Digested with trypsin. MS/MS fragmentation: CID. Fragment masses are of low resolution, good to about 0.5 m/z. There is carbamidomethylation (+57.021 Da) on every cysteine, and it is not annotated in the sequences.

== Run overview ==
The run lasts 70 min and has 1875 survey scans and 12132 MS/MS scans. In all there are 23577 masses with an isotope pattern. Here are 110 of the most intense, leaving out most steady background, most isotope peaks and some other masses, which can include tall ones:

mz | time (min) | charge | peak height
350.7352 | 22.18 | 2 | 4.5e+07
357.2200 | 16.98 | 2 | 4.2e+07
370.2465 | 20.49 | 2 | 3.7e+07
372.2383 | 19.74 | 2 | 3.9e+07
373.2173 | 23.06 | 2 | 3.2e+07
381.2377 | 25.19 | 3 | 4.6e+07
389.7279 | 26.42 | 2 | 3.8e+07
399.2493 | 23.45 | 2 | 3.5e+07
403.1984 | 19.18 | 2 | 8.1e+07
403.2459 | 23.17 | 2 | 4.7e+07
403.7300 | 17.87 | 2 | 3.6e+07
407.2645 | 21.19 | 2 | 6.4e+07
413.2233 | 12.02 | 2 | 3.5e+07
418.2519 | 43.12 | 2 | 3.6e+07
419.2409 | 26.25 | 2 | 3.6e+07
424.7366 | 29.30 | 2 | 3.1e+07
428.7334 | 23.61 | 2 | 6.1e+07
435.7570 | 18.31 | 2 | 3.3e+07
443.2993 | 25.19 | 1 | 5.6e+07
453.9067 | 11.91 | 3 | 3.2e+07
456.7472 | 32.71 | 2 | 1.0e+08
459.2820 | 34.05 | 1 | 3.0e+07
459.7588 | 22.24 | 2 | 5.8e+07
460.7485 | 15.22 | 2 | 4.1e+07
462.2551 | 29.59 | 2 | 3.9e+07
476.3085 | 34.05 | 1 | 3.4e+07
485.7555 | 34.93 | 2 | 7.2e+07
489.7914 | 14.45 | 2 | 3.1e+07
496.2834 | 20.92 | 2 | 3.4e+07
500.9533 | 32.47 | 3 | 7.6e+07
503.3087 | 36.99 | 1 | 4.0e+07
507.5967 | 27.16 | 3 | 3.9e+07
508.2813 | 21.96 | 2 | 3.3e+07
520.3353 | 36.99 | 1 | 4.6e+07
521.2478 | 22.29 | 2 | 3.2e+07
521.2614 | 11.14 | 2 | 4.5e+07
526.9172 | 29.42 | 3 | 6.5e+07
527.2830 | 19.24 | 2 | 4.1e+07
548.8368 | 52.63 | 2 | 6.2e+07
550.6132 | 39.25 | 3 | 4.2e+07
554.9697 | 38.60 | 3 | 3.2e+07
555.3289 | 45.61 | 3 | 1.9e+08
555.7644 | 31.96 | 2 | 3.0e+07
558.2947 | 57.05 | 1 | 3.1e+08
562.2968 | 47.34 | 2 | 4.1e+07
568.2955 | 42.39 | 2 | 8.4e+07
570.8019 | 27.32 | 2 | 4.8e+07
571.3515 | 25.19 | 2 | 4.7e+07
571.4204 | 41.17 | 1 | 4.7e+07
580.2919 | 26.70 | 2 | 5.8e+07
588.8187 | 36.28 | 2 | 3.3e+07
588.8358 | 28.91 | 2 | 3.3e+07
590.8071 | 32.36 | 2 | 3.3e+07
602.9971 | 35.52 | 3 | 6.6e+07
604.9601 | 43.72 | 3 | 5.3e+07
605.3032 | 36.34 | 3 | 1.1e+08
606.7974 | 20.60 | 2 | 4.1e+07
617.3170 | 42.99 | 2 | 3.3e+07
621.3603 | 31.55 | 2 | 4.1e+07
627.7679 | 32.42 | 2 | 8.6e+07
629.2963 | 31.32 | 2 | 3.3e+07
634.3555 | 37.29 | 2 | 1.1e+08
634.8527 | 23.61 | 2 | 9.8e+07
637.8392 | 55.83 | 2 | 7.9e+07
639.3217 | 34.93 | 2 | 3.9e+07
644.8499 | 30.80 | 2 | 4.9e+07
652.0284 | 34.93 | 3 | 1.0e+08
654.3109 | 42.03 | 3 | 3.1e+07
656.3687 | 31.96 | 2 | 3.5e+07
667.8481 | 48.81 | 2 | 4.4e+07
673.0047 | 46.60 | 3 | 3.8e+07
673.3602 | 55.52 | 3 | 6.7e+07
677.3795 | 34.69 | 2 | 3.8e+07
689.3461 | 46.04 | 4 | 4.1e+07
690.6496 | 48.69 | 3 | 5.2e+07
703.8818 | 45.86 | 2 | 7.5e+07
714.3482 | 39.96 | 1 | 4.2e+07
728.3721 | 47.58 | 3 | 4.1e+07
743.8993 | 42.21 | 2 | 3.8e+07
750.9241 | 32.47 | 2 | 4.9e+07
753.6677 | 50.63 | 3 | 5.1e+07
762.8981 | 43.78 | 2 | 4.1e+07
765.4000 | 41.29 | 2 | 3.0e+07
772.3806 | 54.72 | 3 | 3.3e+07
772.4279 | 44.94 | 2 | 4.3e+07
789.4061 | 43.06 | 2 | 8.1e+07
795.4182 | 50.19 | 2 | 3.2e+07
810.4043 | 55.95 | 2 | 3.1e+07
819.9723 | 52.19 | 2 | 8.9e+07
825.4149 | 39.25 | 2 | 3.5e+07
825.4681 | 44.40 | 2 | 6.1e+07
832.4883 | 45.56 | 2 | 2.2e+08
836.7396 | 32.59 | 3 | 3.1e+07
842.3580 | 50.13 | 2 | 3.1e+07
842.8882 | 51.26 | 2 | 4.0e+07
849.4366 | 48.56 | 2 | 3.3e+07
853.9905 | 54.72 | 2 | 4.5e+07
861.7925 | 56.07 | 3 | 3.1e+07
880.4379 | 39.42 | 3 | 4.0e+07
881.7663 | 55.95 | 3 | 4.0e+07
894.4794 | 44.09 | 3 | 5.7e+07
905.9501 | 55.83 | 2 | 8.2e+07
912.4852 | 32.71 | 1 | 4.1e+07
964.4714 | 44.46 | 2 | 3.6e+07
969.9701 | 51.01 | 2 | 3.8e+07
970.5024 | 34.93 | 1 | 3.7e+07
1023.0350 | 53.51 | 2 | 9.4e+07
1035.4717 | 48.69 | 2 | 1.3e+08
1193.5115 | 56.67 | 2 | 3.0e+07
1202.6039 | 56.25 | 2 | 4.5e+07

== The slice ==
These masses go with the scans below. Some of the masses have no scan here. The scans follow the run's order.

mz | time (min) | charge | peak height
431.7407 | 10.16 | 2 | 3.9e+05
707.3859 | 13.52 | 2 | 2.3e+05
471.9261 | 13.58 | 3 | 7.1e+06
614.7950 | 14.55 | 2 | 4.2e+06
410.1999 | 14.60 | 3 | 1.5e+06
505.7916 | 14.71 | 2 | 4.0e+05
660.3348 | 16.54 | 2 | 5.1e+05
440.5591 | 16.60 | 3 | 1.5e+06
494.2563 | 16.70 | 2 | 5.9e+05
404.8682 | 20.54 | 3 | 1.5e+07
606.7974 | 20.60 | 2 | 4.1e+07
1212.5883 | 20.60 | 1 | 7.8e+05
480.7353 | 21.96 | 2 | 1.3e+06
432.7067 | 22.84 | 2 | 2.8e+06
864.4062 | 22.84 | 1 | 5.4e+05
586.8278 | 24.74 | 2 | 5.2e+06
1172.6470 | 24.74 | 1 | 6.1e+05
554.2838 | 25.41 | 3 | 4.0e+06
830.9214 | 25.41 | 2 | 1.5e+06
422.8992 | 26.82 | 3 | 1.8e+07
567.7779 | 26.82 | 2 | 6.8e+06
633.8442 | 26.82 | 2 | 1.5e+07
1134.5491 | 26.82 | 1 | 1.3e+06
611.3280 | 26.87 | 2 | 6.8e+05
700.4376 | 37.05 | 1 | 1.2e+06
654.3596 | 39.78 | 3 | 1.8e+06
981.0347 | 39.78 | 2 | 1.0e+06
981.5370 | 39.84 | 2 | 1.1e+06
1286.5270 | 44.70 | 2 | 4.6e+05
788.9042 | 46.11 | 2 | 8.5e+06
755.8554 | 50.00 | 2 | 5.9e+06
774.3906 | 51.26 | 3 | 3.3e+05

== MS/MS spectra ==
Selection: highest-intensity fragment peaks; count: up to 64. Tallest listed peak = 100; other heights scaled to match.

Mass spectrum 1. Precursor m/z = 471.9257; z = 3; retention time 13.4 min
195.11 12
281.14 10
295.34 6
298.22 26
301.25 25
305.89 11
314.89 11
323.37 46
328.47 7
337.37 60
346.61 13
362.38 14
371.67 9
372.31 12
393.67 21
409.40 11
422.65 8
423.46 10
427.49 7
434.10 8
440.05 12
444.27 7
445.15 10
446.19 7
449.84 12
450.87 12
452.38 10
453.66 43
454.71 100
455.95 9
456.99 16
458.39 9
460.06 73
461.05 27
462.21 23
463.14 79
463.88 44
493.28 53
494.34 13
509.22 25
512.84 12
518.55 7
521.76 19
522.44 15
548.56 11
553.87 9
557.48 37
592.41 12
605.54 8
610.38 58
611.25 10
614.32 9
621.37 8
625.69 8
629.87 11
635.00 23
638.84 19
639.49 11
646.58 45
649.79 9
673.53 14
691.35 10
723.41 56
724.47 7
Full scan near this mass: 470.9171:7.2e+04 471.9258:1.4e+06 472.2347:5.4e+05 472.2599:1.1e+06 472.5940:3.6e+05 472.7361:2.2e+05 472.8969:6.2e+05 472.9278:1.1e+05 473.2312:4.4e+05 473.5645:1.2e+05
Likeliest peptide: HGIANPTITHAPGK
P(correct): 99%
Fragment annotation:
195.11 12 b2+
281.14 10 none
295.34 6 none
298.22 26 none
301.25 25 y3+
305.89 11 y6++
314.89 11 none
323.37 46 none
328.47 7 none
337.37 60 b7-H2O++
346.61 13 none
362.38 14 y7++
371.67 9 none
372.31 12 y4+
393.67 21 none
409.40 11 none
422.65 8 none
423.46 10 none
427.49 7 none
434.10 8 none
440.05 12 none
444.27 7 b9-H2O++
445.15 10 none
446.19 7 none
449.84 12 none
450.87 12 none
452.38 10 none
453.66 43 b9++
454.71 100 none
455.95 9 none
456.99 16 none
458.39 9 none
460.06 73 none
461.05 27 none
462.21 23 none
463.14 79 none
463.88 44 none
493.28 53 b5+
494.34 13 b5+ isotope
509.22 25 y5+
512.84 12 none
518.55 7 y10++
521.76 19 b10++
522.44 15 none
548.56 11 none
553.87 9 y11++
557.48 37 b11++
592.41 12 none
605.54 8 none
610.38 58 y6+
611.25 10 y6+ isotope
614.32 9 none
621.37 8 none
625.69 8 none
629.87 11 none
635.00 23 none
638.84 19 y13++
639.49 11 none
646.58 45 none
649.79 9 none
673.53 14 none
691.35 10 b7+
723.41 56 y7+
724.47 7 y7+ isotope

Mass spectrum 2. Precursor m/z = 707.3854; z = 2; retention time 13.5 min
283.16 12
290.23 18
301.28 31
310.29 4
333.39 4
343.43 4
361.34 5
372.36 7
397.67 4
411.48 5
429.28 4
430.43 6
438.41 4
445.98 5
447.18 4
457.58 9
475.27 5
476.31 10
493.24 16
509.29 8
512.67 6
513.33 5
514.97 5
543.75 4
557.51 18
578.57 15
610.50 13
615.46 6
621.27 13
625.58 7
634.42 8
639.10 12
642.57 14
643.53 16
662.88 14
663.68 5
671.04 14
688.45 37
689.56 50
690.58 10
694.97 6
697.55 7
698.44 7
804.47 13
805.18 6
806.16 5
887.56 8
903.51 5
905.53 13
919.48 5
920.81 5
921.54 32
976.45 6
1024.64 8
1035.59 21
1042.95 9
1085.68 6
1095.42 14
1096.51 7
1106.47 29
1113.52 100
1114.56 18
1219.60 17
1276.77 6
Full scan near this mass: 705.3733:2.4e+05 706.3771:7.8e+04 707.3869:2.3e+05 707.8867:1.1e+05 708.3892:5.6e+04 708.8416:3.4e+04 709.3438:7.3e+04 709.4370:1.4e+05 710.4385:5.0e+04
The same neutral mass as scan 1, at another charge and at about the same time. Recurring here: scan 1's b5+, b11++, y3+, y4+, y5+ and y13++.
Likeliest peptide: HGIANPTITHAPGK
P(correct): 99%
Fragment annotation:
283.16 12 y3-H2O+
290.23 18 b3-H2O+
301.28 31 y3+
310.29 4 none
333.39 4 none
343.43 4 none
361.34 5 b4-H2O+
372.36 7 y4+
397.67 4 none
411.48 5 none
429.28 4 none
430.43 6 none
438.41 4 none
445.98 5 none
447.18 4 none
457.58 9 none
475.27 5 b5-H2O+
476.31 10 b5-NH3+
493.24 16 b5+
509.29 8 y5+
512.67 6 none
513.33 5 none
514.97 5 none
543.75 4 none
557.51 18 b11++
578.57 15 none
610.50 13 y6+ or y12++
615.46 6 none
621.27 13 none
625.58 7 none
634.42 8 b13++
639.10 12 y13++
642.57 14 none
643.53 16 none
662.88 14 none
663.68 5 none
671.04 14 none
688.45 37 none
689.56 50 none
690.58 10 none
694.97 6 none
697.55 7 none
698.44 7 precursor-H2O++
804.47 13 b8+
805.18 6 none
806.16 5 none
887.56 8 b9-H2O+
903.51 5 y9-H2O+
905.53 13 b9+
919.48 5 none
920.81 5 none
921.54 32 y9+
976.45 6 none
1024.64 8 b10-H2O+
1035.59 21 y10+
1042.95 9 none
1085.68 6 a11+
1095.42 14 none
1096.51 7 none
1106.47 29 y11+
1113.52 100 b11+
1114.56 18 b11+ isotope
1219.60 17 y12+
1276.77 6 y13+

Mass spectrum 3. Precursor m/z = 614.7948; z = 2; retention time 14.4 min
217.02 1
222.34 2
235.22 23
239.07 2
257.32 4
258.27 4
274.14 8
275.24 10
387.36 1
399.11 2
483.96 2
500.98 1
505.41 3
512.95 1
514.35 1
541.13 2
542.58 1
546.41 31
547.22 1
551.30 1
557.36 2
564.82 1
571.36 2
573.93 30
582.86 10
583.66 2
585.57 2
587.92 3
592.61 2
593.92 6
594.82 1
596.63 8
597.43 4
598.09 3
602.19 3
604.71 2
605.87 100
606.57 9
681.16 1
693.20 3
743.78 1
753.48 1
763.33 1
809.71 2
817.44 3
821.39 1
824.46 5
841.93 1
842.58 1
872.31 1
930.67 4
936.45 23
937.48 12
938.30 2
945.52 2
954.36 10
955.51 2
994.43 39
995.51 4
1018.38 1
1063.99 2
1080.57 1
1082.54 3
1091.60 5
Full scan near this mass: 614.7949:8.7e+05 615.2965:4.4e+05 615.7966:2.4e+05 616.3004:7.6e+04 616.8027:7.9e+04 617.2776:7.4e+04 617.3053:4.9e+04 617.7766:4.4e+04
Likeliest peptide: HPGIMVGM[Oxidation]DQK
P(correct): 90%
Close rivals: HPGIM[Oxidation]VGMDQK - 5%
The peaks do not settle the modification site.
Fragment annotation (first sequence):
217.02 1 none
222.34 2 none
235.22 23 b2+
239.07 2 none
257.32 4 y2-H2O+
258.27 4 y2-NH3+
274.14 8 b3-H2O+
275.24 10 y2+
387.36 1 none
399.11 2 none
483.96 2 none
500.98 1 none
505.41 3 none
512.95 1 none
514.35 1 none
541.13 2 none
542.58 1 none
546.41 31 y10++
547.22 1 none
551.30 1 none
557.36 2 none
564.82 1 none
571.36 2 none
573.93 30 none
582.86 10 none
583.66 2 none
585.57 2 none
587.92 3 none
592.61 2 none
593.92 6 none
594.82 1 none
596.63 8 none
597.43 4 none
598.09 3 none
602.19 3 none
604.71 2 none
605.87 100 precursor-H2O++
606.57 9 none
681.16 1 none
693.20 3 y6+
743.78 1 none
753.48 1 none
763.33 1 none
809.71 2 none
817.44 3 none
821.39 1 none
824.46 5 y7+
841.93 1 none
842.58 1 none
872.31 1 none
930.67 4 none
936.45 23 b9-H2O+
937.48 12 none
938.30 2 none
945.52 2 none
954.36 10 b9+
955.51 2 b9+ isotope
994.43 39 y9+
995.51 4 y9+ isotope
1018.38 1 none
1063.99 2 none
1080.57 1 none
1082.54 3 b10+
1091.60 5 y10+

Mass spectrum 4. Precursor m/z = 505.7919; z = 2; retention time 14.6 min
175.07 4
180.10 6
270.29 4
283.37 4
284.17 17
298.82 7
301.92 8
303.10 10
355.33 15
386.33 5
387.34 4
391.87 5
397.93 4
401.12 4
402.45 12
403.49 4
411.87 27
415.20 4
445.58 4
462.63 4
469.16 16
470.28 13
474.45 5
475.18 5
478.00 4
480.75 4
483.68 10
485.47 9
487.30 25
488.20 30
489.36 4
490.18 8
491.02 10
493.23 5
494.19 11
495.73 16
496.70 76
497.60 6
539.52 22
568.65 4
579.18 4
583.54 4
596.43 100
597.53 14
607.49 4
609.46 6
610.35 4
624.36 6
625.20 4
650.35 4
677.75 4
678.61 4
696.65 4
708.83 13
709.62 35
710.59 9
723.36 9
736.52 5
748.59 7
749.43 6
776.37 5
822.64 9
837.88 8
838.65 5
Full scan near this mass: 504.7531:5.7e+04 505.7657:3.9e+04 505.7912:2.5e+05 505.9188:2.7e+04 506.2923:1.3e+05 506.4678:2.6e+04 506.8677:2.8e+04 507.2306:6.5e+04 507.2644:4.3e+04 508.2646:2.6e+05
Likeliest peptide: STILGHVQR
P(correct): 99%
Fragment annotation:
175.07 4 none
180.10 6 none
270.29 4 none
283.37 4 none
284.17 17 b3-H2O+
298.82 7 none
301.92 8 none
303.10 10 y2+
355.33 15 none
386.33 5 none
387.34 4 none
391.87 5 none
397.93 4 none
401.12 4 none
402.45 12 y3+
403.49 4 y3+ isotope
411.87 27 y7++
415.20 4 none
445.58 4 none
462.63 4 none
469.16 16 none
470.28 13 none
474.45 5 none
475.18 5 none
478.00 4 none
480.75 4 none
483.68 10 none
485.47 9 none
487.30 25 none
488.20 30 none
489.36 4 none
490.18 8 none
491.02 10 none
493.23 5 none
494.19 11 none
495.73 16 none
496.70 76 precursor-H2O++
497.60 6 none
539.52 22 y4+
568.65 4 none
579.18 4 none
583.54 4 none
596.43 100 y5+
597.53 14 y5+ isotope
607.49 4 none
609.46 6 b6+
610.35 4 none
624.36 6 none
625.20 4 none
650.35 4 none
677.75 4 none
678.61 4 none
696.65 4 none
708.83 13 none
709.62 35 y6+
710.59 9 y6+ isotope
723.36 9 none
736.52 5 none
748.59 7 none
749.43 6 none
776.37 5 none
822.64 9 y7+
837.88 8 none
838.65 5 none

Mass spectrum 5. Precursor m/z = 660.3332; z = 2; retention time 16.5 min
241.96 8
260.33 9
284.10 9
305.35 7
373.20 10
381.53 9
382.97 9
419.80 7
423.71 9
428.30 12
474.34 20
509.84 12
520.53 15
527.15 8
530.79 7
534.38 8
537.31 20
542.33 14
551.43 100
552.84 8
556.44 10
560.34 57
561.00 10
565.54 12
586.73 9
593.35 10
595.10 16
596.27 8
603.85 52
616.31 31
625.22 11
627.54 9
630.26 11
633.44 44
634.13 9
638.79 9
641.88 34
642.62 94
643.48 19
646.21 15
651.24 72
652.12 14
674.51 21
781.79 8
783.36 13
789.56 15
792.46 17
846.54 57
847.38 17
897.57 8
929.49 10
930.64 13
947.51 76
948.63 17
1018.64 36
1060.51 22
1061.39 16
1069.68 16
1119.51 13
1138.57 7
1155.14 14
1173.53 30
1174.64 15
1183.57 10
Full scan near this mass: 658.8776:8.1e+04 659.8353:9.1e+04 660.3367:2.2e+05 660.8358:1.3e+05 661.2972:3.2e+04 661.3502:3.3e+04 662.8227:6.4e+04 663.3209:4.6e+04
Likeliest peptide: LSTATGDHNYIK
P(correct): 99%
Fragment annotation:
241.96 8 none
260.33 9 y2+
284.10 9 b3-H2O+
305.35 7 none
373.20 10 b4+
381.53 9 none
382.97 9 none
419.80 7 none
423.71 9 none
428.30 12 none
474.34 20 b5+
509.84 12 y9++
520.53 15 none
527.15 8 none
530.79 7 b10++
534.38 8 none
537.31 20 y4+
542.33 14 none
551.43 100 none
552.84 8 none
556.44 10 none
560.34 57 y10++
561.00 10 none
565.54 12 none
586.73 9 none
593.35 10 none
595.10 16 none
596.27 8 none
603.85 52 y11++
616.31 31 none
625.22 11 none
627.54 9 none
630.26 11 none
633.44 44 none
634.13 9 none
638.79 9 none
641.88 34 none
642.62 94 none
643.48 19 none
646.21 15 b7+
651.24 72 precursor-H2O++
652.12 14 none
674.51 21 y5+
781.79 8 none
783.36 13 b8+
789.56 15 y6+
792.46 17 none
846.54 57 y7+
847.38 17 y7+ isotope
897.57 8 b9+
929.49 10 y8-H2O+
930.64 13 none
947.51 76 y8+
948.63 17 y8+ isotope
1018.64 36 y9+
1060.51 22 b10+
1061.39 16 b10+ isotope
1069.68 16 none
1119.51 13 y10+
1138.57 7 none
1155.14 14 none
1173.53 30 b11+
1174.64 15 b11+ isotope
1183.57 10 none

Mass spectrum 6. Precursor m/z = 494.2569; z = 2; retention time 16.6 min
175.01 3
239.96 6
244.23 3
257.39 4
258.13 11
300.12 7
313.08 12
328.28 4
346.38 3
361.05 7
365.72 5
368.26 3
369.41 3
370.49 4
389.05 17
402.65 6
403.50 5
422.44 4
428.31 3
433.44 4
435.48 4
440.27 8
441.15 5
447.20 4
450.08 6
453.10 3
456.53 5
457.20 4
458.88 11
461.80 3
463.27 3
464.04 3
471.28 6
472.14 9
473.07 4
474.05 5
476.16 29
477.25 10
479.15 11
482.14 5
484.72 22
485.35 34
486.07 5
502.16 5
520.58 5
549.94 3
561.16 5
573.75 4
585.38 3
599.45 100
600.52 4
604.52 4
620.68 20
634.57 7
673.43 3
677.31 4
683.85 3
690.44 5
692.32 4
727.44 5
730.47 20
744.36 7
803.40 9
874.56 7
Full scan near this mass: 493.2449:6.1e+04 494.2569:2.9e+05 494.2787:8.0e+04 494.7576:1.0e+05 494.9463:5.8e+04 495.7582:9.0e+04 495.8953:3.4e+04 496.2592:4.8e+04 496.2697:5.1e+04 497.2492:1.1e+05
Likeliest peptide: ASVMPVGNGR
P(correct): 95%
Fragment annotation:
175.01 3 y1+
239.96 6 none
244.23 3 none
257.39 4 none
258.13 11 b3+
300.12 7 none
313.08 12 none
328.28 4 none
346.38 3 none
361.05 7 none
365.72 5 none
368.26 3 none
369.41 3 none
370.49 4 none
389.05 17 b4+
402.65 6 none
403.50 5 none
422.44 4 none
428.31 3 none
433.44 4 none
435.48 4 none
440.27 8 none
441.15 5 none
447.20 4 none
450.08 6 none
453.10 3 none
456.53 5 none
457.20 4 none
458.88 11 y9++
461.80 3 none
463.27 3 none
464.04 3 none
471.28 6 none
472.14 9 none
473.07 4 none
474.05 5 none
476.16 29 none
477.25 10 none
479.15 11 none
482.14 5 none
484.72 22 none
485.35 34 precursor-H2O++
486.07 5 none
502.16 5 none
520.58 5 none
549.94 3 none
561.16 5 none
573.75 4 none
585.38 3 b6+
599.45 100 y6+
600.52 4 y6+ isotope
604.52 4 none
620.68 20 none
634.57 7 none
673.43 3 none
677.31 4 none
683.85 3 none
690.44 5 none
692.32 4 none
727.44 5 none
730.47 20 y7+
744.36 7 none
803.40 9 none
874.56 7 none

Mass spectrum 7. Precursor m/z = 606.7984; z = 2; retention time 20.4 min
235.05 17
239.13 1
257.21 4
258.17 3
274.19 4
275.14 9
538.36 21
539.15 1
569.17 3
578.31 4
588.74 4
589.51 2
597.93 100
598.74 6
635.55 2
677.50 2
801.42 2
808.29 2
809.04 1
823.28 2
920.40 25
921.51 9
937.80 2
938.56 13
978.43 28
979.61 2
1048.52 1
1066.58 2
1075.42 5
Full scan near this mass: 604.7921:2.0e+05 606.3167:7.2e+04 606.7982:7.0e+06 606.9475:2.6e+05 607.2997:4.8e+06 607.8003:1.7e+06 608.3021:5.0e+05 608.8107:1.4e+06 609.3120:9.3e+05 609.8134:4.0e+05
Against scan 3, the neutral mass is about 15.99 Da lighter. Shared peaks include scan 3's b2+ and y2+. Shifted by that mass, divided by the ion's charge: scan 3's b9+ to 938.56, b10+ to 1066.58, y9+ to 978.43, y10+ to 1075.42, y10++ to 538.36.
Likeliest peptide: HPGIMVGMDQK
P(correct): 99%
Fragment annotation:
235.05 17 b2+
239.13 1 none
257.21 4 y2-H2O+
258.17 3 none
274.19 4 b3-H2O+
275.14 9 y2+
538.36 21 y10++
539.15 1 none
569.17 3 none
578.31 4 y5+
588.74 4 none
589.51 2 none
597.93 100 precursor-H2O++
598.74 6 none
635.55 2 b6+
677.50 2 none
801.42 2 none
808.29 2 none
809.04 1 none
823.28 2 b8+
920.40 25 b9-H2O+
921.51 9 none
937.80 2 none
938.56 13 b9+
978.43 28 y9+
979.61 2 y9+ isotope
1048.52 1 b10-H2O+
1066.58 2 b10+
1075.42 5 y10+

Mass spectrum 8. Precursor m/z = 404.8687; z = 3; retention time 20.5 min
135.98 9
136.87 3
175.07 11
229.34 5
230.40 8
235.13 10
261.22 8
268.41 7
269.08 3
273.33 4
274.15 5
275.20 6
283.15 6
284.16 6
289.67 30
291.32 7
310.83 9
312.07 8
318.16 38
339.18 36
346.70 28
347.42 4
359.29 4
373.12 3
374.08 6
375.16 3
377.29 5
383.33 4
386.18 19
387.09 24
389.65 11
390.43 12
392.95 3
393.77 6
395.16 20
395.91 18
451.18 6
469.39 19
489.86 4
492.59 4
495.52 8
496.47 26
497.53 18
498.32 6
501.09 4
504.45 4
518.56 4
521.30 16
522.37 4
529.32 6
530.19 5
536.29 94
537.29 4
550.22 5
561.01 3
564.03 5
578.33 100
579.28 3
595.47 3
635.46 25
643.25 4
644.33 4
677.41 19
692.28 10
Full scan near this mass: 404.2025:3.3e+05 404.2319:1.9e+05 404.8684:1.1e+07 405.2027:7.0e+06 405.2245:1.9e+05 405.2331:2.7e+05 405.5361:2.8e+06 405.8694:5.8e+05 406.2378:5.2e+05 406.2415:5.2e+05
Same neutral mass as scan 7, at another charge and at about the same time. The peaks in common include that scan's b2+, b6+, y2+ and y5+.
Likeliest peptide: HPGIMVGMDQK
P(correct): 99%
Fragment annotation:
135.98 9 none
136.87 3 none
175.07 11 none
229.34 5 none
230.40 8 none
235.13 10 b2+
261.22 8 none
268.41 7 none
269.08 3 none
273.33 4 none
274.15 5 b3-H2O+
275.20 6 y2+
283.15 6 none
284.16 6 none
289.67 30 y5++
291.32 7 none
310.83 9 none
312.07 8 none
318.16 38 b6++
339.18 36 y6++
346.70 28 b7++
347.42 4 none
359.29 4 none
373.12 3 none
374.08 6 none
375.16 3 none
377.29 5 none
383.33 4 none
386.18 19 none
387.09 24 none
389.65 11 none
390.43 12 none
392.95 3 none
393.77 6 none
395.16 20 none
395.91 18 y7-H2O++
451.18 6 none
469.39 19 none
489.86 4 y9++
492.59 4 none
495.52 8 none
496.47 26 none
497.53 18 none
498.32 6 none
501.09 4 none
504.45 4 none
518.56 4 none
521.30 16 y4+
522.37 4 y4+ isotope
529.32 6 none
530.19 5 none
536.29 94 b5+
537.29 4 b5+ isotope
550.22 5 none
561.01 3 none
564.03 5 none
578.33 100 y5+
579.28 3 y5+ isotope
595.47 3 none
635.46 25 b6+
643.25 4 none
644.33 4 none
677.41 19 y6+
692.28 10 b7+

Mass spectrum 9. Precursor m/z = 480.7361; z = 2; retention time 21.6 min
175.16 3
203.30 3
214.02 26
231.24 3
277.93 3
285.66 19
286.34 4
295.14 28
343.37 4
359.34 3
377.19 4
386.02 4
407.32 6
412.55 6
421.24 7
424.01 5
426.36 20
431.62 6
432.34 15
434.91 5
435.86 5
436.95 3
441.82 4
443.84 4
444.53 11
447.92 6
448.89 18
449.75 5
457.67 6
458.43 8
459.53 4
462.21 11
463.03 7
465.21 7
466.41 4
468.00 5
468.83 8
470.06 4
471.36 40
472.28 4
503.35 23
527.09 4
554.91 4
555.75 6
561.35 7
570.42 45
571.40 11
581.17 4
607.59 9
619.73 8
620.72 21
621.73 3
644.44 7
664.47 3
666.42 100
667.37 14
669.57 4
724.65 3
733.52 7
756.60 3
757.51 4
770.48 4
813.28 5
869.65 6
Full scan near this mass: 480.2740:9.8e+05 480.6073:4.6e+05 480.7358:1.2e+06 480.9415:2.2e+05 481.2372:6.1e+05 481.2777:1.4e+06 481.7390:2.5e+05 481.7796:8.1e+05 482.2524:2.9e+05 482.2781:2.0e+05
Likeliest peptide: FM[Oxidation]YASAVR
P(correct): 70%
Fragment annotation:
175.16 3 y1+
203.30 3 none
214.02 26 none
231.24 3 none
277.93 3 none
285.66 19 none
286.34 4 none
295.14 28 b2+
343.37 4 none
359.34 3 none
377.19 4 none
386.02 4 none
407.32 6 none
412.55 6 none
421.24 7 none
424.01 5 none
426.36 20 none
431.62 6 none
432.34 15 y4+
434.91 5 none
435.86 5 none
436.95 3 none
441.82 4 none
443.84 4 none
444.53 11 none
447.92 6 none
448.89 18 none
449.75 5 none
457.67 6 none
458.43 8 none
459.53 4 none
462.21 11 none
463.03 7 none
465.21 7 none
466.41 4 none
468.00 5 none
468.83 8 none
470.06 4 none
471.36 40 precursor-H2O++
472.28 4 none
503.35 23 y5+
527.09 4 none
554.91 4 none
555.75 6 none
561.35 7 none
570.42 45 none
571.40 11 none
581.17 4 none
607.59 9 none
619.73 8 none
620.72 21 none
621.73 3 none
644.44 7 none
664.47 3 none
666.42 100 y6+
667.37 14 y6+ isotope
669.57 4 none
724.65 3 none
733.52 7 none
756.60 3 none
757.51 4 none
770.48 4 none
813.28 5 none
869.65 6 none

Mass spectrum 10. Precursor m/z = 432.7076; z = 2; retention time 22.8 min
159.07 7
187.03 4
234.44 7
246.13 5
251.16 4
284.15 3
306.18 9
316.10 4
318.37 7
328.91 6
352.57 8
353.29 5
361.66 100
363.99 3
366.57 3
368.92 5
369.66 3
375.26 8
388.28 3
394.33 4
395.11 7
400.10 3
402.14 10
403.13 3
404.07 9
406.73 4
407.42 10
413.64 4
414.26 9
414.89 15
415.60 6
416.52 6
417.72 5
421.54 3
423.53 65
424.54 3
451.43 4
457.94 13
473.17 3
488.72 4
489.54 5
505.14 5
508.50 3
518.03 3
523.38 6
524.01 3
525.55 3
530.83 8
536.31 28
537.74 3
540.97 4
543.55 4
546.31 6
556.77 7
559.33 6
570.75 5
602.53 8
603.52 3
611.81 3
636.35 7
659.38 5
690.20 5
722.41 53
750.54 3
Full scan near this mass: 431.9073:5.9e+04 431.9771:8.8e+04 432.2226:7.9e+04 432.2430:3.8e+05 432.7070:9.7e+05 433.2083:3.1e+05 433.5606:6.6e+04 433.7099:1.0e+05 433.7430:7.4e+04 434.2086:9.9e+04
Likeliest peptide: AAWETMR
P(correct): 98%
Fragment annotation:
159.07 7 Imm-W
187.03 4 none
234.44 7 none
246.13 5 none
251.16 4 none
284.15 3 none
306.18 9 y2+
316.10 4 none
318.37 7 none
328.91 6 none
352.57 8 none
353.29 5 none
361.66 100 y5++
363.99 3 none
366.57 3 none
368.92 5 none
369.66 3 none
375.26 8 none
388.28 3 none
394.33 4 none
395.11 7 none
400.10 3 none
402.14 10 none
403.13 3 none
404.07 9 none
406.73 4 none
407.42 10 y3+
413.64 4 none
414.26 9 none
414.89 15 none
415.60 6 none
416.52 6 none
417.72 5 none
421.54 3 none
423.53 65 precursor-H2O++
424.54 3 none
451.43 4 none
457.94 13 none
473.17 3 none
488.72 4 none
489.54 5 none
505.14 5 none
508.50 3 none
518.03 3 none
523.38 6 none
524.01 3 none
525.55 3 none
530.83 8 none
536.31 28 y4+
537.74 3 none
540.97 4 none
543.55 4 none
546.31 6 none
556.77 7 none
559.33 6 b5+
570.75 5 none
602.53 8 none
603.52 3 none
611.81 3 none
636.35 7 none
659.38 5 none
690.20 5 none
722.41 53 y5+
750.54 3 none

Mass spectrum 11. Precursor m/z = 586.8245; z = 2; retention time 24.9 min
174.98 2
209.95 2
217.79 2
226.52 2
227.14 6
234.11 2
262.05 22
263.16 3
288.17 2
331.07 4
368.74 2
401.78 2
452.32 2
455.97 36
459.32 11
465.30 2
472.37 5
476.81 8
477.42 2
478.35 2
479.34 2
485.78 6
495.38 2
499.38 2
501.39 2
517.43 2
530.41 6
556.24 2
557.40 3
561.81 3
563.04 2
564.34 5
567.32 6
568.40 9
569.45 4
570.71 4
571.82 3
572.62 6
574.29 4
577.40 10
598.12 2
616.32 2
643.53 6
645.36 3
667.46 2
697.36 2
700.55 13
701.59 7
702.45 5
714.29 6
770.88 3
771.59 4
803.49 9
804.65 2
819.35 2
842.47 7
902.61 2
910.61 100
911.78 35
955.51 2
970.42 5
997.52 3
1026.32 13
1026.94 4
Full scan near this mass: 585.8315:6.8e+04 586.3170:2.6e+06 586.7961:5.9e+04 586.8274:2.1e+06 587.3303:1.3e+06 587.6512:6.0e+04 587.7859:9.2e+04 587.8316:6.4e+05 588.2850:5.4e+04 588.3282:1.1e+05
Likeliest peptide: AMQAQAIQLAK
P(correct): 99%
Fragment annotation:
174.98 2 none
209.95 2 none
217.79 2 none
226.52 2 none
227.14 6 none
234.11 2 none
262.05 22 none
263.16 3 none
288.17 2 none
331.07 4 none
368.74 2 none
401.78 2 none
452.32 2 none
455.97 36 none
459.32 11 y4+
465.30 2 none
472.37 5 none
476.81 8 none
477.42 2 none
478.35 2 none
479.34 2 none
485.78 6 y9++
495.38 2 none
499.38 2 none
501.39 2 none
517.43 2 none
530.41 6 b5+
556.24 2 none
557.40 3 none
561.81 3 none
563.04 2 none
564.34 5 none
567.32 6 none
568.40 9 none
569.45 4 none
570.71 4 none
571.82 3 none
572.62 6 none
574.29 4 none
577.40 10 none
598.12 2 none
616.32 2 none
643.53 6 y6+
645.36 3 none
667.46 2 none
697.36 2 none
700.55 13 none
701.59 7 none
702.45 5 none
714.29 6 b7+
770.88 3 none
771.59 4 y7+
803.49 9 none
804.65 2 none
819.35 2 none
842.47 7 none
902.61 2 none
910.61 100 none
911.78 35 none
955.51 2 none
970.42 5 none
997.52 3 none
1026.32 13 b10+
1026.94 4 none

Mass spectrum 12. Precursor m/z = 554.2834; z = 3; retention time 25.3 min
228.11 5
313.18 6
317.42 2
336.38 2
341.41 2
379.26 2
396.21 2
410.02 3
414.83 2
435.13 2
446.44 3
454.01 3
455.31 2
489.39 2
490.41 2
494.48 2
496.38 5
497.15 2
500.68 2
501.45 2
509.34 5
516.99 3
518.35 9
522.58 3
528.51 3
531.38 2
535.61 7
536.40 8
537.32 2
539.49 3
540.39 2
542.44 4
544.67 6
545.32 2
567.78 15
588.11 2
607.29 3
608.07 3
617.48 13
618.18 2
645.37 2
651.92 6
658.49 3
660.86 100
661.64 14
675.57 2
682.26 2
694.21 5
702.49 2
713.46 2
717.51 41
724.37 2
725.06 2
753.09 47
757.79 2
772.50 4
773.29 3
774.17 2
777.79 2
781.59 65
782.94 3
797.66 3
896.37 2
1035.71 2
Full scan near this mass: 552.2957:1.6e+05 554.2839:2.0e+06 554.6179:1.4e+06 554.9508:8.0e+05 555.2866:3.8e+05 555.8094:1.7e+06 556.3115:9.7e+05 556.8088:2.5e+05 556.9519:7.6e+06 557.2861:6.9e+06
Likeliest peptide: VGALSVVCADKDEAAR
P(correct): 99%
Fragment annotation:
228.11 5 none
313.18 6 none
317.42 2 none
336.38 2 none
341.41 2 none
379.26 2 none
396.21 2 none
410.02 3 none
414.83 2 none
435.13 2 none
446.44 3 none
454.01 3 none
455.31 2 none
489.39 2 none
490.41 2 none
494.48 2 none
496.38 5 none
497.15 2 none
500.68 2 none
501.45 2 none
509.34 5 none
516.99 3 none
518.35 9 y9++
522.58 3 none
528.51 3 none
531.38 2 none
535.61 7 none
536.40 8 none
537.32 2 none
539.49 3 none
540.39 2 none
542.44 4 none
544.67 6 none
545.32 2 none
567.78 15 y10++
588.11 2 none
607.29 3 none
608.07 3 none
617.48 13 y11++
618.18 2 none
645.37 2 none
651.92 6 none
658.49 3 none
660.86 100 y12++
661.64 14 none
675.57 2 none
682.26 2 none
694.21 5 none
702.49 2 none
713.46 2 none
717.51 41 y13++
724.37 2 none
725.06 2 none
753.09 47 y14++
757.79 2 none
772.50 4 none
773.29 3 none
774.17 2 none
777.79 2 none
781.59 65 y15++
782.94 3 none
797.66 3 none
896.37 2 none
1035.71 2 none

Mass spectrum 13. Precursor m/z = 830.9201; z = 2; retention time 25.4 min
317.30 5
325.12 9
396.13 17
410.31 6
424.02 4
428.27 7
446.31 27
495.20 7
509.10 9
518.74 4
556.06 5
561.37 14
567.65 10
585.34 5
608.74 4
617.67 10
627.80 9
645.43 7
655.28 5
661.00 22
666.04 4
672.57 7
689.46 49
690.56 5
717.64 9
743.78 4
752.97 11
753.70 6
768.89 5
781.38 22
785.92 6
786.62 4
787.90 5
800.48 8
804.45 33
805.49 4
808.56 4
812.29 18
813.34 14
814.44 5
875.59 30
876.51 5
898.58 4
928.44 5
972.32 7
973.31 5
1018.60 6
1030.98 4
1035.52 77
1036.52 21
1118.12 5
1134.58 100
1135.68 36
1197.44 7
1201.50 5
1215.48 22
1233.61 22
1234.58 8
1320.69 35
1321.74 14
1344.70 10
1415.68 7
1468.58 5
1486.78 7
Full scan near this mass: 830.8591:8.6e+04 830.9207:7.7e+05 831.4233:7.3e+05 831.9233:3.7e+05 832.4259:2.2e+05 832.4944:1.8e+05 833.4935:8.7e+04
Same neutral mass as scan 12, at another charge and at about the same time. Recurring here: scan 12's y11++, y12++, y13++, y14++ and y15++.
Likeliest peptide: VGALSVVCADKDEAAR
P(correct): 99%
Fragment annotation:
317.30 5 y3+
325.12 9 none
396.13 17 none
410.31 6 b5-H2O+
424.02 4 none
428.27 7 none
446.31 27 y4+
495.20 7 none
509.10 9 none
518.74 4 none
556.06 5 none
561.37 14 y5+
567.65 10 none
585.34 5 none
608.74 4 none
617.67 10 y11++
627.80 9 none
645.43 7 none
655.28 5 none
661.00 22 y12++
666.04 4 none
672.57 7 none
689.46 49 y6+
690.56 5 y6+ isotope
717.64 9 y13++
743.78 4 none
752.97 11 y14++
753.70 6 none
768.89 5 none
781.38 22 y15++
785.92 6 none
786.62 4 b8+
787.90 5 none
800.48 8 none
804.45 33 y7+
805.49 4 y7+ isotope
808.56 4 none
812.29 18 none
813.34 14 none
814.44 5 none
875.59 30 y8+
876.51 5 y8+ isotope
898.58 4 none
928.44 5 none
972.32 7 none
973.31 5 none
1018.60 6 none
1030.98 4 none
1035.52 77 y9+
1036.52 21 y9+ isotope
1118.12 5 none
1134.58 100 y10+
1135.68 36 y10+ isotope
1197.44 7 none
1201.50 5 none
1215.48 22 none
1233.61 22 y11+
1234.58 8 y11+ isotope
1320.69 35 y12+
1321.74 14 y12+ isotope
1344.70 10 b13+
1415.68 7 none
1468.58 5 none
1486.78 7 none

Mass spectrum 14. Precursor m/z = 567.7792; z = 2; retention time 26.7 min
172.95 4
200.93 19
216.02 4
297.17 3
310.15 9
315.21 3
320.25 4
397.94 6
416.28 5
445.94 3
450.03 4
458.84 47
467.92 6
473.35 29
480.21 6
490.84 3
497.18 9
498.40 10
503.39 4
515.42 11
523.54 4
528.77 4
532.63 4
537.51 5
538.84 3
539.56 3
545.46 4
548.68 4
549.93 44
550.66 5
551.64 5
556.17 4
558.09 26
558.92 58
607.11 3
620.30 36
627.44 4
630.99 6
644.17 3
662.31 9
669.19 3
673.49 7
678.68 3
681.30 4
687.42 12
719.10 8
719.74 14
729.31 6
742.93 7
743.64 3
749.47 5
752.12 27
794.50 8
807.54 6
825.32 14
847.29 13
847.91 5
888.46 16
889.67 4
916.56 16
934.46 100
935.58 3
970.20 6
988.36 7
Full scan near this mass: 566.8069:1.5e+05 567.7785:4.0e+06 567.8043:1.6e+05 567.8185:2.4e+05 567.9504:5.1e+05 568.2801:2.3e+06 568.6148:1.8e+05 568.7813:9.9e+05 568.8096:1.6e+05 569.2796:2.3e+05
Likeliest peptide: AESQVFYYK
P(correct): 99%
Fragment annotation:
172.95 4 a2+
200.93 19 b2+
216.02 4 none
297.17 3 none
310.15 9 y2+
315.21 3 none
320.25 4 none
397.94 6 none
416.28 5 b4+
445.94 3 none
450.03 4 none
458.84 47 y7-H2O++
467.92 6 none
473.35 29 y3+
480.21 6 none
490.84 3 none
497.18 9 b5-H2O+
498.40 10 b5-NH3+
503.39 4 none
515.42 11 b5+
523.54 4 none
528.77 4 none
532.63 4 none
537.51 5 none
538.84 3 none
539.56 3 none
545.46 4 none
548.68 4 none
549.93 44 none
550.66 5 none
551.64 5 none
556.17 4 none
558.09 26 none
558.92 58 precursor-H2O++
607.11 3 none
620.30 36 y4+
627.44 4 none
630.99 6 none
644.17 3 none
662.31 9 b6+
669.19 3 none
673.49 7 none
678.68 3 none
681.30 4 none
687.42 12 none
719.10 8 none
719.74 14 none
729.31 6 none
742.93 7 none
743.64 3 none
749.47 5 none
752.12 27 none
794.50 8 none
807.54 6 none
825.32 14 b7+
847.29 13 y6+
847.91 5 none
888.46 16 none
889.67 4 none
916.56 16 y7-H2O+
934.46 100 y7+
935.58 3 y7+ isotope
970.20 6 none
988.36 7 b8+

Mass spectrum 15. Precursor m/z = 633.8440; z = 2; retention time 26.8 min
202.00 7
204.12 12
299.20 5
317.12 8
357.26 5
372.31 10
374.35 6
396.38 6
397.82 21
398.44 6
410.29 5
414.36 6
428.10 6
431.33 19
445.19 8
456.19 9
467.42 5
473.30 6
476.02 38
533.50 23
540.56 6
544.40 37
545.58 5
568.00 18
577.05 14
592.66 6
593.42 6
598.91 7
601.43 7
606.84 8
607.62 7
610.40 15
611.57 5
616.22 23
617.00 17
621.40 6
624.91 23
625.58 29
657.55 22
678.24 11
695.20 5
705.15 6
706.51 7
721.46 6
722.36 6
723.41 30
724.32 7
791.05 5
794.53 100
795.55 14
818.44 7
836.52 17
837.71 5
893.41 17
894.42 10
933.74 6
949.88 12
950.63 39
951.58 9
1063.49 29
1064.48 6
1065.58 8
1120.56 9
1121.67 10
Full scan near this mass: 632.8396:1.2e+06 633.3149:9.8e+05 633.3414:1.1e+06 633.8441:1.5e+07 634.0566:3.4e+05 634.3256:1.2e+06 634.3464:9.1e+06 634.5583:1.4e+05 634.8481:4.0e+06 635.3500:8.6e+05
Likeliest peptide: NSDGVHILNIGK
P(correct): 99%
Fragment annotation:
202.00 7 b2+
204.12 12 y2+
299.20 5 none
317.12 8 b3+
357.26 5 b4-NH3+
372.31 10 none
374.35 6 b4+
396.38 6 none
397.82 21 y7++
398.44 6 none
410.29 5 none
414.36 6 y4-NH3+
428.10 6 none
431.33 19 y4+
445.19 8 a5+
456.19 9 b5-NH3+
467.42 5 none
473.30 6 b5+
476.02 38 y9++ or b9++
533.50 23 y10++
540.56 6 none
544.40 37 y5+
545.58 5 y5+ isotope
568.00 18 y11-H2O++
577.05 14 y11++
592.66 6 none
593.42 6 b6-NH3+
598.91 7 none
601.43 7 none
606.84 8 none
607.62 7 none
610.40 15 b6+
611.57 5 b6+ isotope
616.22 23 none
617.00 17 none
621.40 6 none
624.91 23 precursor-H2O++
625.58 29 none
657.55 22 y6+
678.24 11 none
695.20 5 none
705.15 6 none
706.51 7 b7-NH3+
721.46 6 none
722.36 6 none
723.41 30 b7+
724.32 7 b7+ isotope
791.05 5 none
794.53 100 y7+
795.55 14 y7+ isotope
818.44 7 b8-H2O+
836.52 17 b8+
837.71 5 b8+ isotope
893.41 17 y8+
894.42 10 y8+ isotope
933.74 6 none
949.88 12 none
950.63 39 y9+
951.58 9 y9+ isotope
1063.49 29 b10+
1064.48 6 b10+ isotope
1065.58 8 y10+
1120.56 9 b11+
1121.67 10 none

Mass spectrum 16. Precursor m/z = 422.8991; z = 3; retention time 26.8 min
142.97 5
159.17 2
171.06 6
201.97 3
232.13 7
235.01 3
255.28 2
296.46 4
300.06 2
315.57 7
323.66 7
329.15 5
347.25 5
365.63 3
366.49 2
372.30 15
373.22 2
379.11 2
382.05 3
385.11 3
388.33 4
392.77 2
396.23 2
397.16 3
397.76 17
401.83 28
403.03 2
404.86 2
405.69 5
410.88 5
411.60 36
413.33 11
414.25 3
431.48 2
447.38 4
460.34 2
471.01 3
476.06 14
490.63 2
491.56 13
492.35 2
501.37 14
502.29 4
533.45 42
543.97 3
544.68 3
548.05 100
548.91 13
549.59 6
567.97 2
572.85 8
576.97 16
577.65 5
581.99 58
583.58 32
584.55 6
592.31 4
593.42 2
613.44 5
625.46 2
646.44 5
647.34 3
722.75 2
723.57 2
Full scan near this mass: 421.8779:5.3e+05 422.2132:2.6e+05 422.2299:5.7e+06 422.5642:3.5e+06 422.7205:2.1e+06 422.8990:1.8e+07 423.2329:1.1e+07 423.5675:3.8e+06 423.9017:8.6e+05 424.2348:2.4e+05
Same neutral mass as scan 15, in a different charge state and at about the same time. Recurring here: scan 15's b2+, y7++, y10++ and y11++.
Likeliest peptide: NSDGVHILNIGK
P(correct): 99%
Fragment annotation:
142.97 5 none
159.17 2 none
171.06 6 none
201.97 3 b2+
232.13 7 none
235.01 3 none
255.28 2 none
296.46 4 none
300.06 2 none
315.57 7 none
323.66 7 none
329.15 5 none
347.25 5 none
365.63 3 none
366.49 2 none
372.30 15 none
373.22 2 none
379.11 2 none
382.05 3 none
385.11 3 none
388.33 4 none
392.77 2 none
396.23 2 none
397.16 3 none
397.76 17 y7++
401.83 28 none
403.03 2 none
404.86 2 none
405.69 5 none
410.88 5 none
411.60 36 none
413.33 11 y4-H2O+
414.25 3 none
431.48 2 none
447.38 4 y8++
460.34 2 none
471.01 3 none
476.06 14 y9++ or b9++
490.63 2 none
491.56 13 none
492.35 2 none
501.37 14 none
502.29 4 none
533.45 42 y10++
543.97 3 none
544.68 3 none
548.05 100 none
548.91 13 none
549.59 6 none
567.97 2 none
572.85 8 none
576.97 16 y11++
577.65 5 none
581.99 58 none
583.58 32 none
584.55 6 none
592.31 4 none
593.42 2 none
613.44 5 none
625.46 2 none
646.44 5 none
647.34 3 none
722.75 2 none
723.57 2 none

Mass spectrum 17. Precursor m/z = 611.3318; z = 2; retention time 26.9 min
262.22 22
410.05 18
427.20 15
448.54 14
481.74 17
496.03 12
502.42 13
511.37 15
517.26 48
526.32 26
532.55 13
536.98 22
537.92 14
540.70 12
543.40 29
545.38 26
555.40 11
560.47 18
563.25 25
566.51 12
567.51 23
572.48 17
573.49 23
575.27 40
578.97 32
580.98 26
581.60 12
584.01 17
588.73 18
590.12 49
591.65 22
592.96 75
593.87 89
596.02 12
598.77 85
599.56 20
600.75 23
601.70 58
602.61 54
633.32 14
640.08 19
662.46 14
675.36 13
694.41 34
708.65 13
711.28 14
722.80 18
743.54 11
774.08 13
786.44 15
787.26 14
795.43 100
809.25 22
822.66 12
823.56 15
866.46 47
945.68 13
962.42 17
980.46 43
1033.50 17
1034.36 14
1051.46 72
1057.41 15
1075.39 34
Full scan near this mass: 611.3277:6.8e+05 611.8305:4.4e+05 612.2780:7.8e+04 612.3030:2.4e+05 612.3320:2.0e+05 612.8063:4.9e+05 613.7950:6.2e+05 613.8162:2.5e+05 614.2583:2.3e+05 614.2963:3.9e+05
Likeliest peptide: AVANATDATFIK
P(correct): 99%
Fragment annotation:
262.22 22 none
410.05 18 none
427.20 15 b5+
448.54 14 none
481.74 17 none
496.03 12 none
502.42 13 none
511.37 15 none
517.26 48 none
526.32 26 y10++
532.55 13 none
536.98 22 none
537.92 14 none
540.70 12 none
543.40 29 none
545.38 26 none
555.40 11 none
560.47 18 none
563.25 25 none
566.51 12 none
567.51 23 none
572.48 17 none
573.49 23 none
575.27 40 none
578.97 32 none
580.98 26 none
581.60 12 none
584.01 17 none
588.73 18 none
590.12 49 none
591.65 22 none
592.96 75 none
593.87 89 none
596.02 12 none
598.77 85 none
599.56 20 none
600.75 23 none
601.70 58 none
602.61 54 none
633.32 14 none
640.08 19 none
662.46 14 none
675.36 13 none
694.41 34 y6+
708.65 13 none
711.28 14 none
722.80 18 none
743.54 11 none
774.08 13 none
786.44 15 none
787.26 14 none
795.43 100 y7+
809.25 22 none
822.66 12 none
823.56 15 none
866.46 47 y8+
945.68 13 none
962.42 17 b10+
980.46 43 y9+
1033.50 17 y10-H2O+
1034.36 14 y10-H2O+ isotope
1051.46 72 y10+
1057.41 15 b11-H2O+
1075.39 34 b11+

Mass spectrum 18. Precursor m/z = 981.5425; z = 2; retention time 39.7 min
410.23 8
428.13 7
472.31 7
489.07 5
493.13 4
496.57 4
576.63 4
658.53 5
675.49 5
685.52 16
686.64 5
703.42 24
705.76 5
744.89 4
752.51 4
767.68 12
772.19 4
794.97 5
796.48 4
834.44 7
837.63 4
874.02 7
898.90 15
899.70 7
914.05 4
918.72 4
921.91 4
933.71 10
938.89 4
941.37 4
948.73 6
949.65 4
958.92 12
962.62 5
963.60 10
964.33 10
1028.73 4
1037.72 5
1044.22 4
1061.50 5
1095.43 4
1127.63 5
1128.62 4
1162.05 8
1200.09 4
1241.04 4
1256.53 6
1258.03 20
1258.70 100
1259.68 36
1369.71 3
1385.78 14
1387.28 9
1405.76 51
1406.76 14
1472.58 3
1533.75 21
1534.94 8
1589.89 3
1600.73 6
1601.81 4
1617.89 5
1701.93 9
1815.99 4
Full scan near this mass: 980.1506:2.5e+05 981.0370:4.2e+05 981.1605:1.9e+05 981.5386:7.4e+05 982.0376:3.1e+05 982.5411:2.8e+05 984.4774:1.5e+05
Likeliest peptide: TLGGVKFPVEVEESQTIK isolated at M+1
P(correct): 99%
Fragment annotation:
410.23 8 b5-H2O+
428.13 7 none
472.31 7 y4-NH3+
489.07 5 none
493.13 4 none
496.57 4 none
576.63 4 none
658.53 5 none
675.49 5 a7+
685.52 16 b7-H2O+
686.64 5 b7-H2O+ isotope
703.42 24 b7+
705.76 5 none
744.89 4 none
752.51 4 none
767.68 12 y13++
772.19 4 none
794.97 5 none
796.48 4 none
834.44 7 y7+
837.63 4 none
874.02 7 y16++
898.90 15 none
899.70 7 none
914.05 4 none
918.72 4 none
921.91 4 none
933.71 10 y8+
938.89 4 none
941.37 4 none
948.73 6 none
949.65 4 none
958.92 12 none
962.62 5 none
963.60 10 none
964.33 10 none
1028.73 4 b10+
1037.72 5 none
1044.22 4 none
1061.50 5 none
1095.43 4 none
1127.63 5 b11+
1128.62 4 b11+ isotope
1162.05 8 none
1200.09 4 none
1241.04 4 none
1256.53 6 none
1258.03 20 none
1258.70 100 y11+
1259.68 36 y11+ isotope
1369.71 3 none
1385.78 14 b13+
1387.28 9 none
1405.76 51 y12+
1406.76 14 y12+ isotope
1472.58 3 none
1533.75 21 y13+
1534.94 8 y13+ isotope
1589.89 3 none
1600.73 6 b15+
1601.81 4 b15+ isotope
1617.89 5 none
1701.93 9 b16+
1815.99 4 none

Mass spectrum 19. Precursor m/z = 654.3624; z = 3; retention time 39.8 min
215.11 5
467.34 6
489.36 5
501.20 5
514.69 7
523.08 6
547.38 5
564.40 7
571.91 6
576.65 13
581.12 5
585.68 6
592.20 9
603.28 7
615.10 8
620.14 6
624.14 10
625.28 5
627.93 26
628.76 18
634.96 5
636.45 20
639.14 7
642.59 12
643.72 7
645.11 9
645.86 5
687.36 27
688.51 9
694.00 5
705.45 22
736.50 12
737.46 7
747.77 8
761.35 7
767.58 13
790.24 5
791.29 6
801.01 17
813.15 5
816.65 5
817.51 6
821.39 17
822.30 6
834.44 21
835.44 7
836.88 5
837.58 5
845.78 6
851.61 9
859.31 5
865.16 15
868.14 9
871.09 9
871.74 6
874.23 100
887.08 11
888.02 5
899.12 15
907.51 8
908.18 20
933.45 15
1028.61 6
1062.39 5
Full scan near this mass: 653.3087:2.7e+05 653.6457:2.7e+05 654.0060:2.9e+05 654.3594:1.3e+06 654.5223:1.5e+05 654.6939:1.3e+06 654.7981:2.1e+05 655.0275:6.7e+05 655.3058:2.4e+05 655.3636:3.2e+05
Likeliest peptide: TLGGVKFPVEVEESQTIK
P(correct): 99%
Fragment annotation:
215.11 5 b2+
467.34 6 none
489.36 5 y4+
501.20 5 none
514.69 7 none
523.08 6 none
547.38 5 none
564.40 7 none
571.91 6 none
576.65 13 none
581.12 5 none
585.68 6 none
592.20 9 none
603.28 7 none
615.10 8 none
620.14 6 none
624.14 10 none
625.28 5 none
627.93 26 none
628.76 18 none
634.96 5 none
636.45 20 none
639.14 7 none
642.59 12 none
643.72 7 none
645.11 9 none
645.86 5 none
687.36 27 y6-H2O+
688.51 9 y6-H2O+ isotope
694.00 5 none
705.45 22 y6+
736.50 12 none
737.46 7 none
747.77 8 none
761.35 7 none
767.58 13 y13++
790.24 5 none
791.29 6 none
801.01 17 b15++
813.15 5 none
816.65 5 none
817.51 6 none
821.39 17 none
822.30 6 none
834.44 21 y7+
835.44 7 y7+ isotope
836.88 5 none
837.58 5 none
845.78 6 y15++
851.61 9 b16++
859.31 5 none
865.16 15 y16-H2O++
868.14 9 none
871.09 9 none
871.74 6 none
874.23 100 y16++
887.08 11 none
888.02 5 none
899.12 15 b17-H2O++
907.51 8 none
908.18 20 b17++
933.45 15 y8+
1028.61 6 b10+
1062.39 5 none

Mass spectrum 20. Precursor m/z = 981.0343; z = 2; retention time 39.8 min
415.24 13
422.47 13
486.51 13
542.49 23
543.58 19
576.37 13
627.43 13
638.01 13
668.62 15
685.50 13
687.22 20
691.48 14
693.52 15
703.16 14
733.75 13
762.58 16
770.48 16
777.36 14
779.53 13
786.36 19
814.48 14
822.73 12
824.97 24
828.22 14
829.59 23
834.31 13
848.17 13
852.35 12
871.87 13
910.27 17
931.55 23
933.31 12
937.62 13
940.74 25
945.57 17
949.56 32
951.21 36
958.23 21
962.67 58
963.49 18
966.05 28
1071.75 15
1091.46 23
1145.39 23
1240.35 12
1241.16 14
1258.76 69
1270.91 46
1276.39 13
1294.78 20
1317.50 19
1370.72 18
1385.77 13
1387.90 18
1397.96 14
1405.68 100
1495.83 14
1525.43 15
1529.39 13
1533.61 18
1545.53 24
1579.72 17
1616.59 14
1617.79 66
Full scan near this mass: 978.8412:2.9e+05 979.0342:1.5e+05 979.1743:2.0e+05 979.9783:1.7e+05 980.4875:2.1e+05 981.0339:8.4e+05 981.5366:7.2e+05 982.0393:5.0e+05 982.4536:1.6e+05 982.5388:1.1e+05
Likeliest peptide: TLGGVKFPVEVEESQTIK
P(correct): 90%
Fragment annotation:
415.24 13 none
422.47 13 none
486.51 13 none
542.49 23 none
543.58 19 none
576.37 13 y5+
627.43 13 none
638.01 13 none
668.62 15 none
685.50 13 b7-H2O+
687.22 20 none
691.48 14 none
693.52 15 b13++
703.16 14 b7+ or y12++
733.75 13 none
762.58 16 none
770.48 16 none
777.36 14 none
779.53 13 none
786.36 19 none
814.48 14 none
822.73 12 none
824.97 24 none
828.22 14 none
829.59 23 none
834.31 13 y7+
848.17 13 none
852.35 12 none
871.87 13 none
910.27 17 none
931.55 23 none
933.31 12 y8+
937.62 13 none
940.74 25 none
945.57 17 none
949.56 32 none
951.21 36 none
958.23 21 none
962.67 58 none
963.49 18 none
966.05 28 none
1071.75 15 none
1091.46 23 none
1145.39 23 none
1240.35 12 none
1241.16 14 none
1258.76 69 y11+
1270.91 46 none
1276.39 13 none
1294.78 20 none
1317.50 19 none
1370.72 18 none
1385.77 13 b13+
1387.90 18 none
1397.96 14 none
1405.68 100 y12+
1495.83 14 none
1525.43 15 none
1529.39 13 none
1533.61 18 y13+
1545.53 24 none
1579.72 17 none
1616.59 14 none
1617.79 66 none

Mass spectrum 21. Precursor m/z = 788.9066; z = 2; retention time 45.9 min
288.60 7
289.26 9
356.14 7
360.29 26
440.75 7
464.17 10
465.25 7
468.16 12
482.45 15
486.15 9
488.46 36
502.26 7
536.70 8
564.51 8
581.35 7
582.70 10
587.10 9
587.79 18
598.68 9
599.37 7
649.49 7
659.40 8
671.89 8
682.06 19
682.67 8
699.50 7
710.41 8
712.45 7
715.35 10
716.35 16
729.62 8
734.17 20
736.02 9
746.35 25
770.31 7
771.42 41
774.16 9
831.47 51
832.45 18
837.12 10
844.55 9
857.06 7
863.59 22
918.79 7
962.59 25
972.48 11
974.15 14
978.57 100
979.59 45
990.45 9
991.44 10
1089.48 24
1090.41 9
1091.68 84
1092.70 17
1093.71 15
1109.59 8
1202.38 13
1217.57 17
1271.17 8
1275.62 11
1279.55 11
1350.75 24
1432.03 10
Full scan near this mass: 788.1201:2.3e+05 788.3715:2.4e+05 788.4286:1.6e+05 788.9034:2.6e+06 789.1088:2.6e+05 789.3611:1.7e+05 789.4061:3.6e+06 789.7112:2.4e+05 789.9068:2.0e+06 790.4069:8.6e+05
Likeliest peptide: LASDVLFDEVQAGGR
P(correct): 99%
Fragment annotation:
288.60 7 none
289.26 9 y3+
356.14 7 none
360.29 26 y4+
440.75 7 none
464.17 10 none
465.25 7 none
468.16 12 b5-H2O+
482.45 15 none
486.15 9 b5+
488.46 36 y5+
502.26 7 none
536.70 8 none
564.51 8 none
581.35 7 b6-H2O+
582.70 10 none
587.10 9 y11-H2O++ or y6+
587.79 18 none
598.68 9 none
599.37 7 b6+
649.49 7 none
659.40 8 none
671.89 8 none
682.06 19 none
682.67 8 none
699.50 7 y7-NH3+
710.41 8 none
712.45 7 none
715.35 10 none
716.35 16 y7+
729.62 8 none
734.17 20 none
736.02 9 none
746.35 25 b7+
770.31 7 none
771.42 41 none
774.16 9 none
831.47 51 y8+
832.45 18 y8+ isotope
837.12 10 none
844.55 9 none
857.06 7 none
863.59 22 none
918.79 7 none
962.59 25 a9+
972.48 11 b9-H2O+
974.15 14 none
978.57 100 y9+
979.59 45 y9+ isotope
990.45 9 b9+
991.44 10 none
1089.48 24 b10+
1090.41 9 b10+ isotope
1091.68 84 y10+
1092.70 17 y10+ isotope
1093.71 15 none
1109.59 8 none
1202.38 13 none
1217.57 17 b11+
1271.17 8 none
1275.62 11 none
1279.55 11 none
1350.75 24 none
1432.03 10 none

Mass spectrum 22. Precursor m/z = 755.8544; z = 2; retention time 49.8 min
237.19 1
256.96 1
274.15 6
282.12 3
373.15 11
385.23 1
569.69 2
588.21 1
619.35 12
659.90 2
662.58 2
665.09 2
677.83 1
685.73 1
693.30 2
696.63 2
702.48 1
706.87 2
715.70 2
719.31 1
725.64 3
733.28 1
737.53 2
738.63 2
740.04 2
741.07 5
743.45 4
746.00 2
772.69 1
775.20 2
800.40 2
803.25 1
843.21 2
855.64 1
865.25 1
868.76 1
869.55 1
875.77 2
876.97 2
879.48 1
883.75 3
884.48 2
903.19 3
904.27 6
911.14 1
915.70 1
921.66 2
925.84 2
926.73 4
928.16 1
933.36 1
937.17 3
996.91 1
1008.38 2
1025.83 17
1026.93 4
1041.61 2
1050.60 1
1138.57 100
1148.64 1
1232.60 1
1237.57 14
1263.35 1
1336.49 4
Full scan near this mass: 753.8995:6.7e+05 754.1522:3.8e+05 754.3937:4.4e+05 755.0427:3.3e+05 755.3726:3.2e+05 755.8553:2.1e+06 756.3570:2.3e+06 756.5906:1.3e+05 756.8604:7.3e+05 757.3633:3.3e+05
Likeliest peptide: ICVPDGDFFEGVR
P(correct): 99%
Fragment annotation:
237.19 1 none
256.96 1 none
274.15 6 none
282.12 3 none
373.15 11 b3+
385.23 1 none
569.69 2 none
588.21 1 none
619.35 12 y11++
659.90 2 none
662.58 2 none
665.09 2 none
677.83 1 none
685.73 1 none
693.30 2 none
696.63 2 none
702.48 1 none
706.87 2 none
715.70 2 none
719.31 1 none
725.64 3 none
733.28 1 none
737.53 2 none
738.63 2 none
740.04 2 none
741.07 5 none
743.45 4 none
746.00 2 none
772.69 1 none
775.20 2 none
800.40 2 none
803.25 1 none
843.21 2 none
855.64 1 none
865.25 1 none
868.76 1 none
869.55 1 none
875.77 2 none
876.97 2 none
879.48 1 none
883.75 3 none
884.48 2 none
903.19 3 none
904.27 6 b8+
911.14 1 none
915.70 1 none
921.66 2 none
925.84 2 none
926.73 4 none
928.16 1 none
933.36 1 none
937.17 3 none
996.91 1 none
1008.38 2 none
1025.83 17 none
1026.93 4 none
1041.61 2 none
1050.60 1 none
1138.57 100 y10+
1148.64 1 none
1232.60 1 none
1237.57 14 y11+ or b11+
1263.35 1 none
1336.49 4 b12+

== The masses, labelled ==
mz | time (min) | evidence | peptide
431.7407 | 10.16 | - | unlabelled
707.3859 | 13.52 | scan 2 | HGIANPTITHAPGK
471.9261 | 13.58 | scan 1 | HGIANPTITHAPGK
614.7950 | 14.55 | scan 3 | HPGIMVGM[Oxidation]DQK (site uncertain)
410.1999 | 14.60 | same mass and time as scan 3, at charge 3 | HPGIMVGM[Oxidation]DQK (site uncertain)
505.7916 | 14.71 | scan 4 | STILGHVQR
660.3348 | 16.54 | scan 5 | LSTATGDHNYIK
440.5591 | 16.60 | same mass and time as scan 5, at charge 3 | LSTATGDHNYIK
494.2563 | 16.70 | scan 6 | ASVMPVGNGR
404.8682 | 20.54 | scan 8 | HPGIMVGMDQK
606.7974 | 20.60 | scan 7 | HPGIMVGMDQK
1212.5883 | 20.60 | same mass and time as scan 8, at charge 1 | HPGIMVGMDQK
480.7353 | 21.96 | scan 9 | FM[Oxidation]YASAVR (uncertain)
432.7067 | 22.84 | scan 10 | AAWETMR
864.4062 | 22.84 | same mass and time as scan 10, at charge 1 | AAWETMR
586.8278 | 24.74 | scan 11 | AMQAQAIQLAK
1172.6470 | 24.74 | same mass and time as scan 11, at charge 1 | AMQAQAIQLAK
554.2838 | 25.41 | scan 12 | VGALSVVCADKDEAAR
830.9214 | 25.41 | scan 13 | VGALSVVCADKDEAAR
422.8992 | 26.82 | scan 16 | NSDGVHILNIGK
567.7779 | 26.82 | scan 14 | AESQVFYYK
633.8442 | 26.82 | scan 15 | NSDGVHILNIGK
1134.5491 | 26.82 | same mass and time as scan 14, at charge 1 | AESQVFYYK
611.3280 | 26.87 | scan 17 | AVANATDATFIK
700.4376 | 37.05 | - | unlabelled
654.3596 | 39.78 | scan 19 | TLGGVKFPVEVEESQTIK
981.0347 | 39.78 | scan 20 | TLGGVKFPVEVEESQTIK
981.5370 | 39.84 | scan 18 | TLGGVKFPVEVEESQTIK isolated at M+1
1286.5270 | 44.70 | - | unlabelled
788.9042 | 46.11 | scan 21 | LASDVLFDEVQAGGR
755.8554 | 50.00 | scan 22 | ICVPDGDFFEGVR
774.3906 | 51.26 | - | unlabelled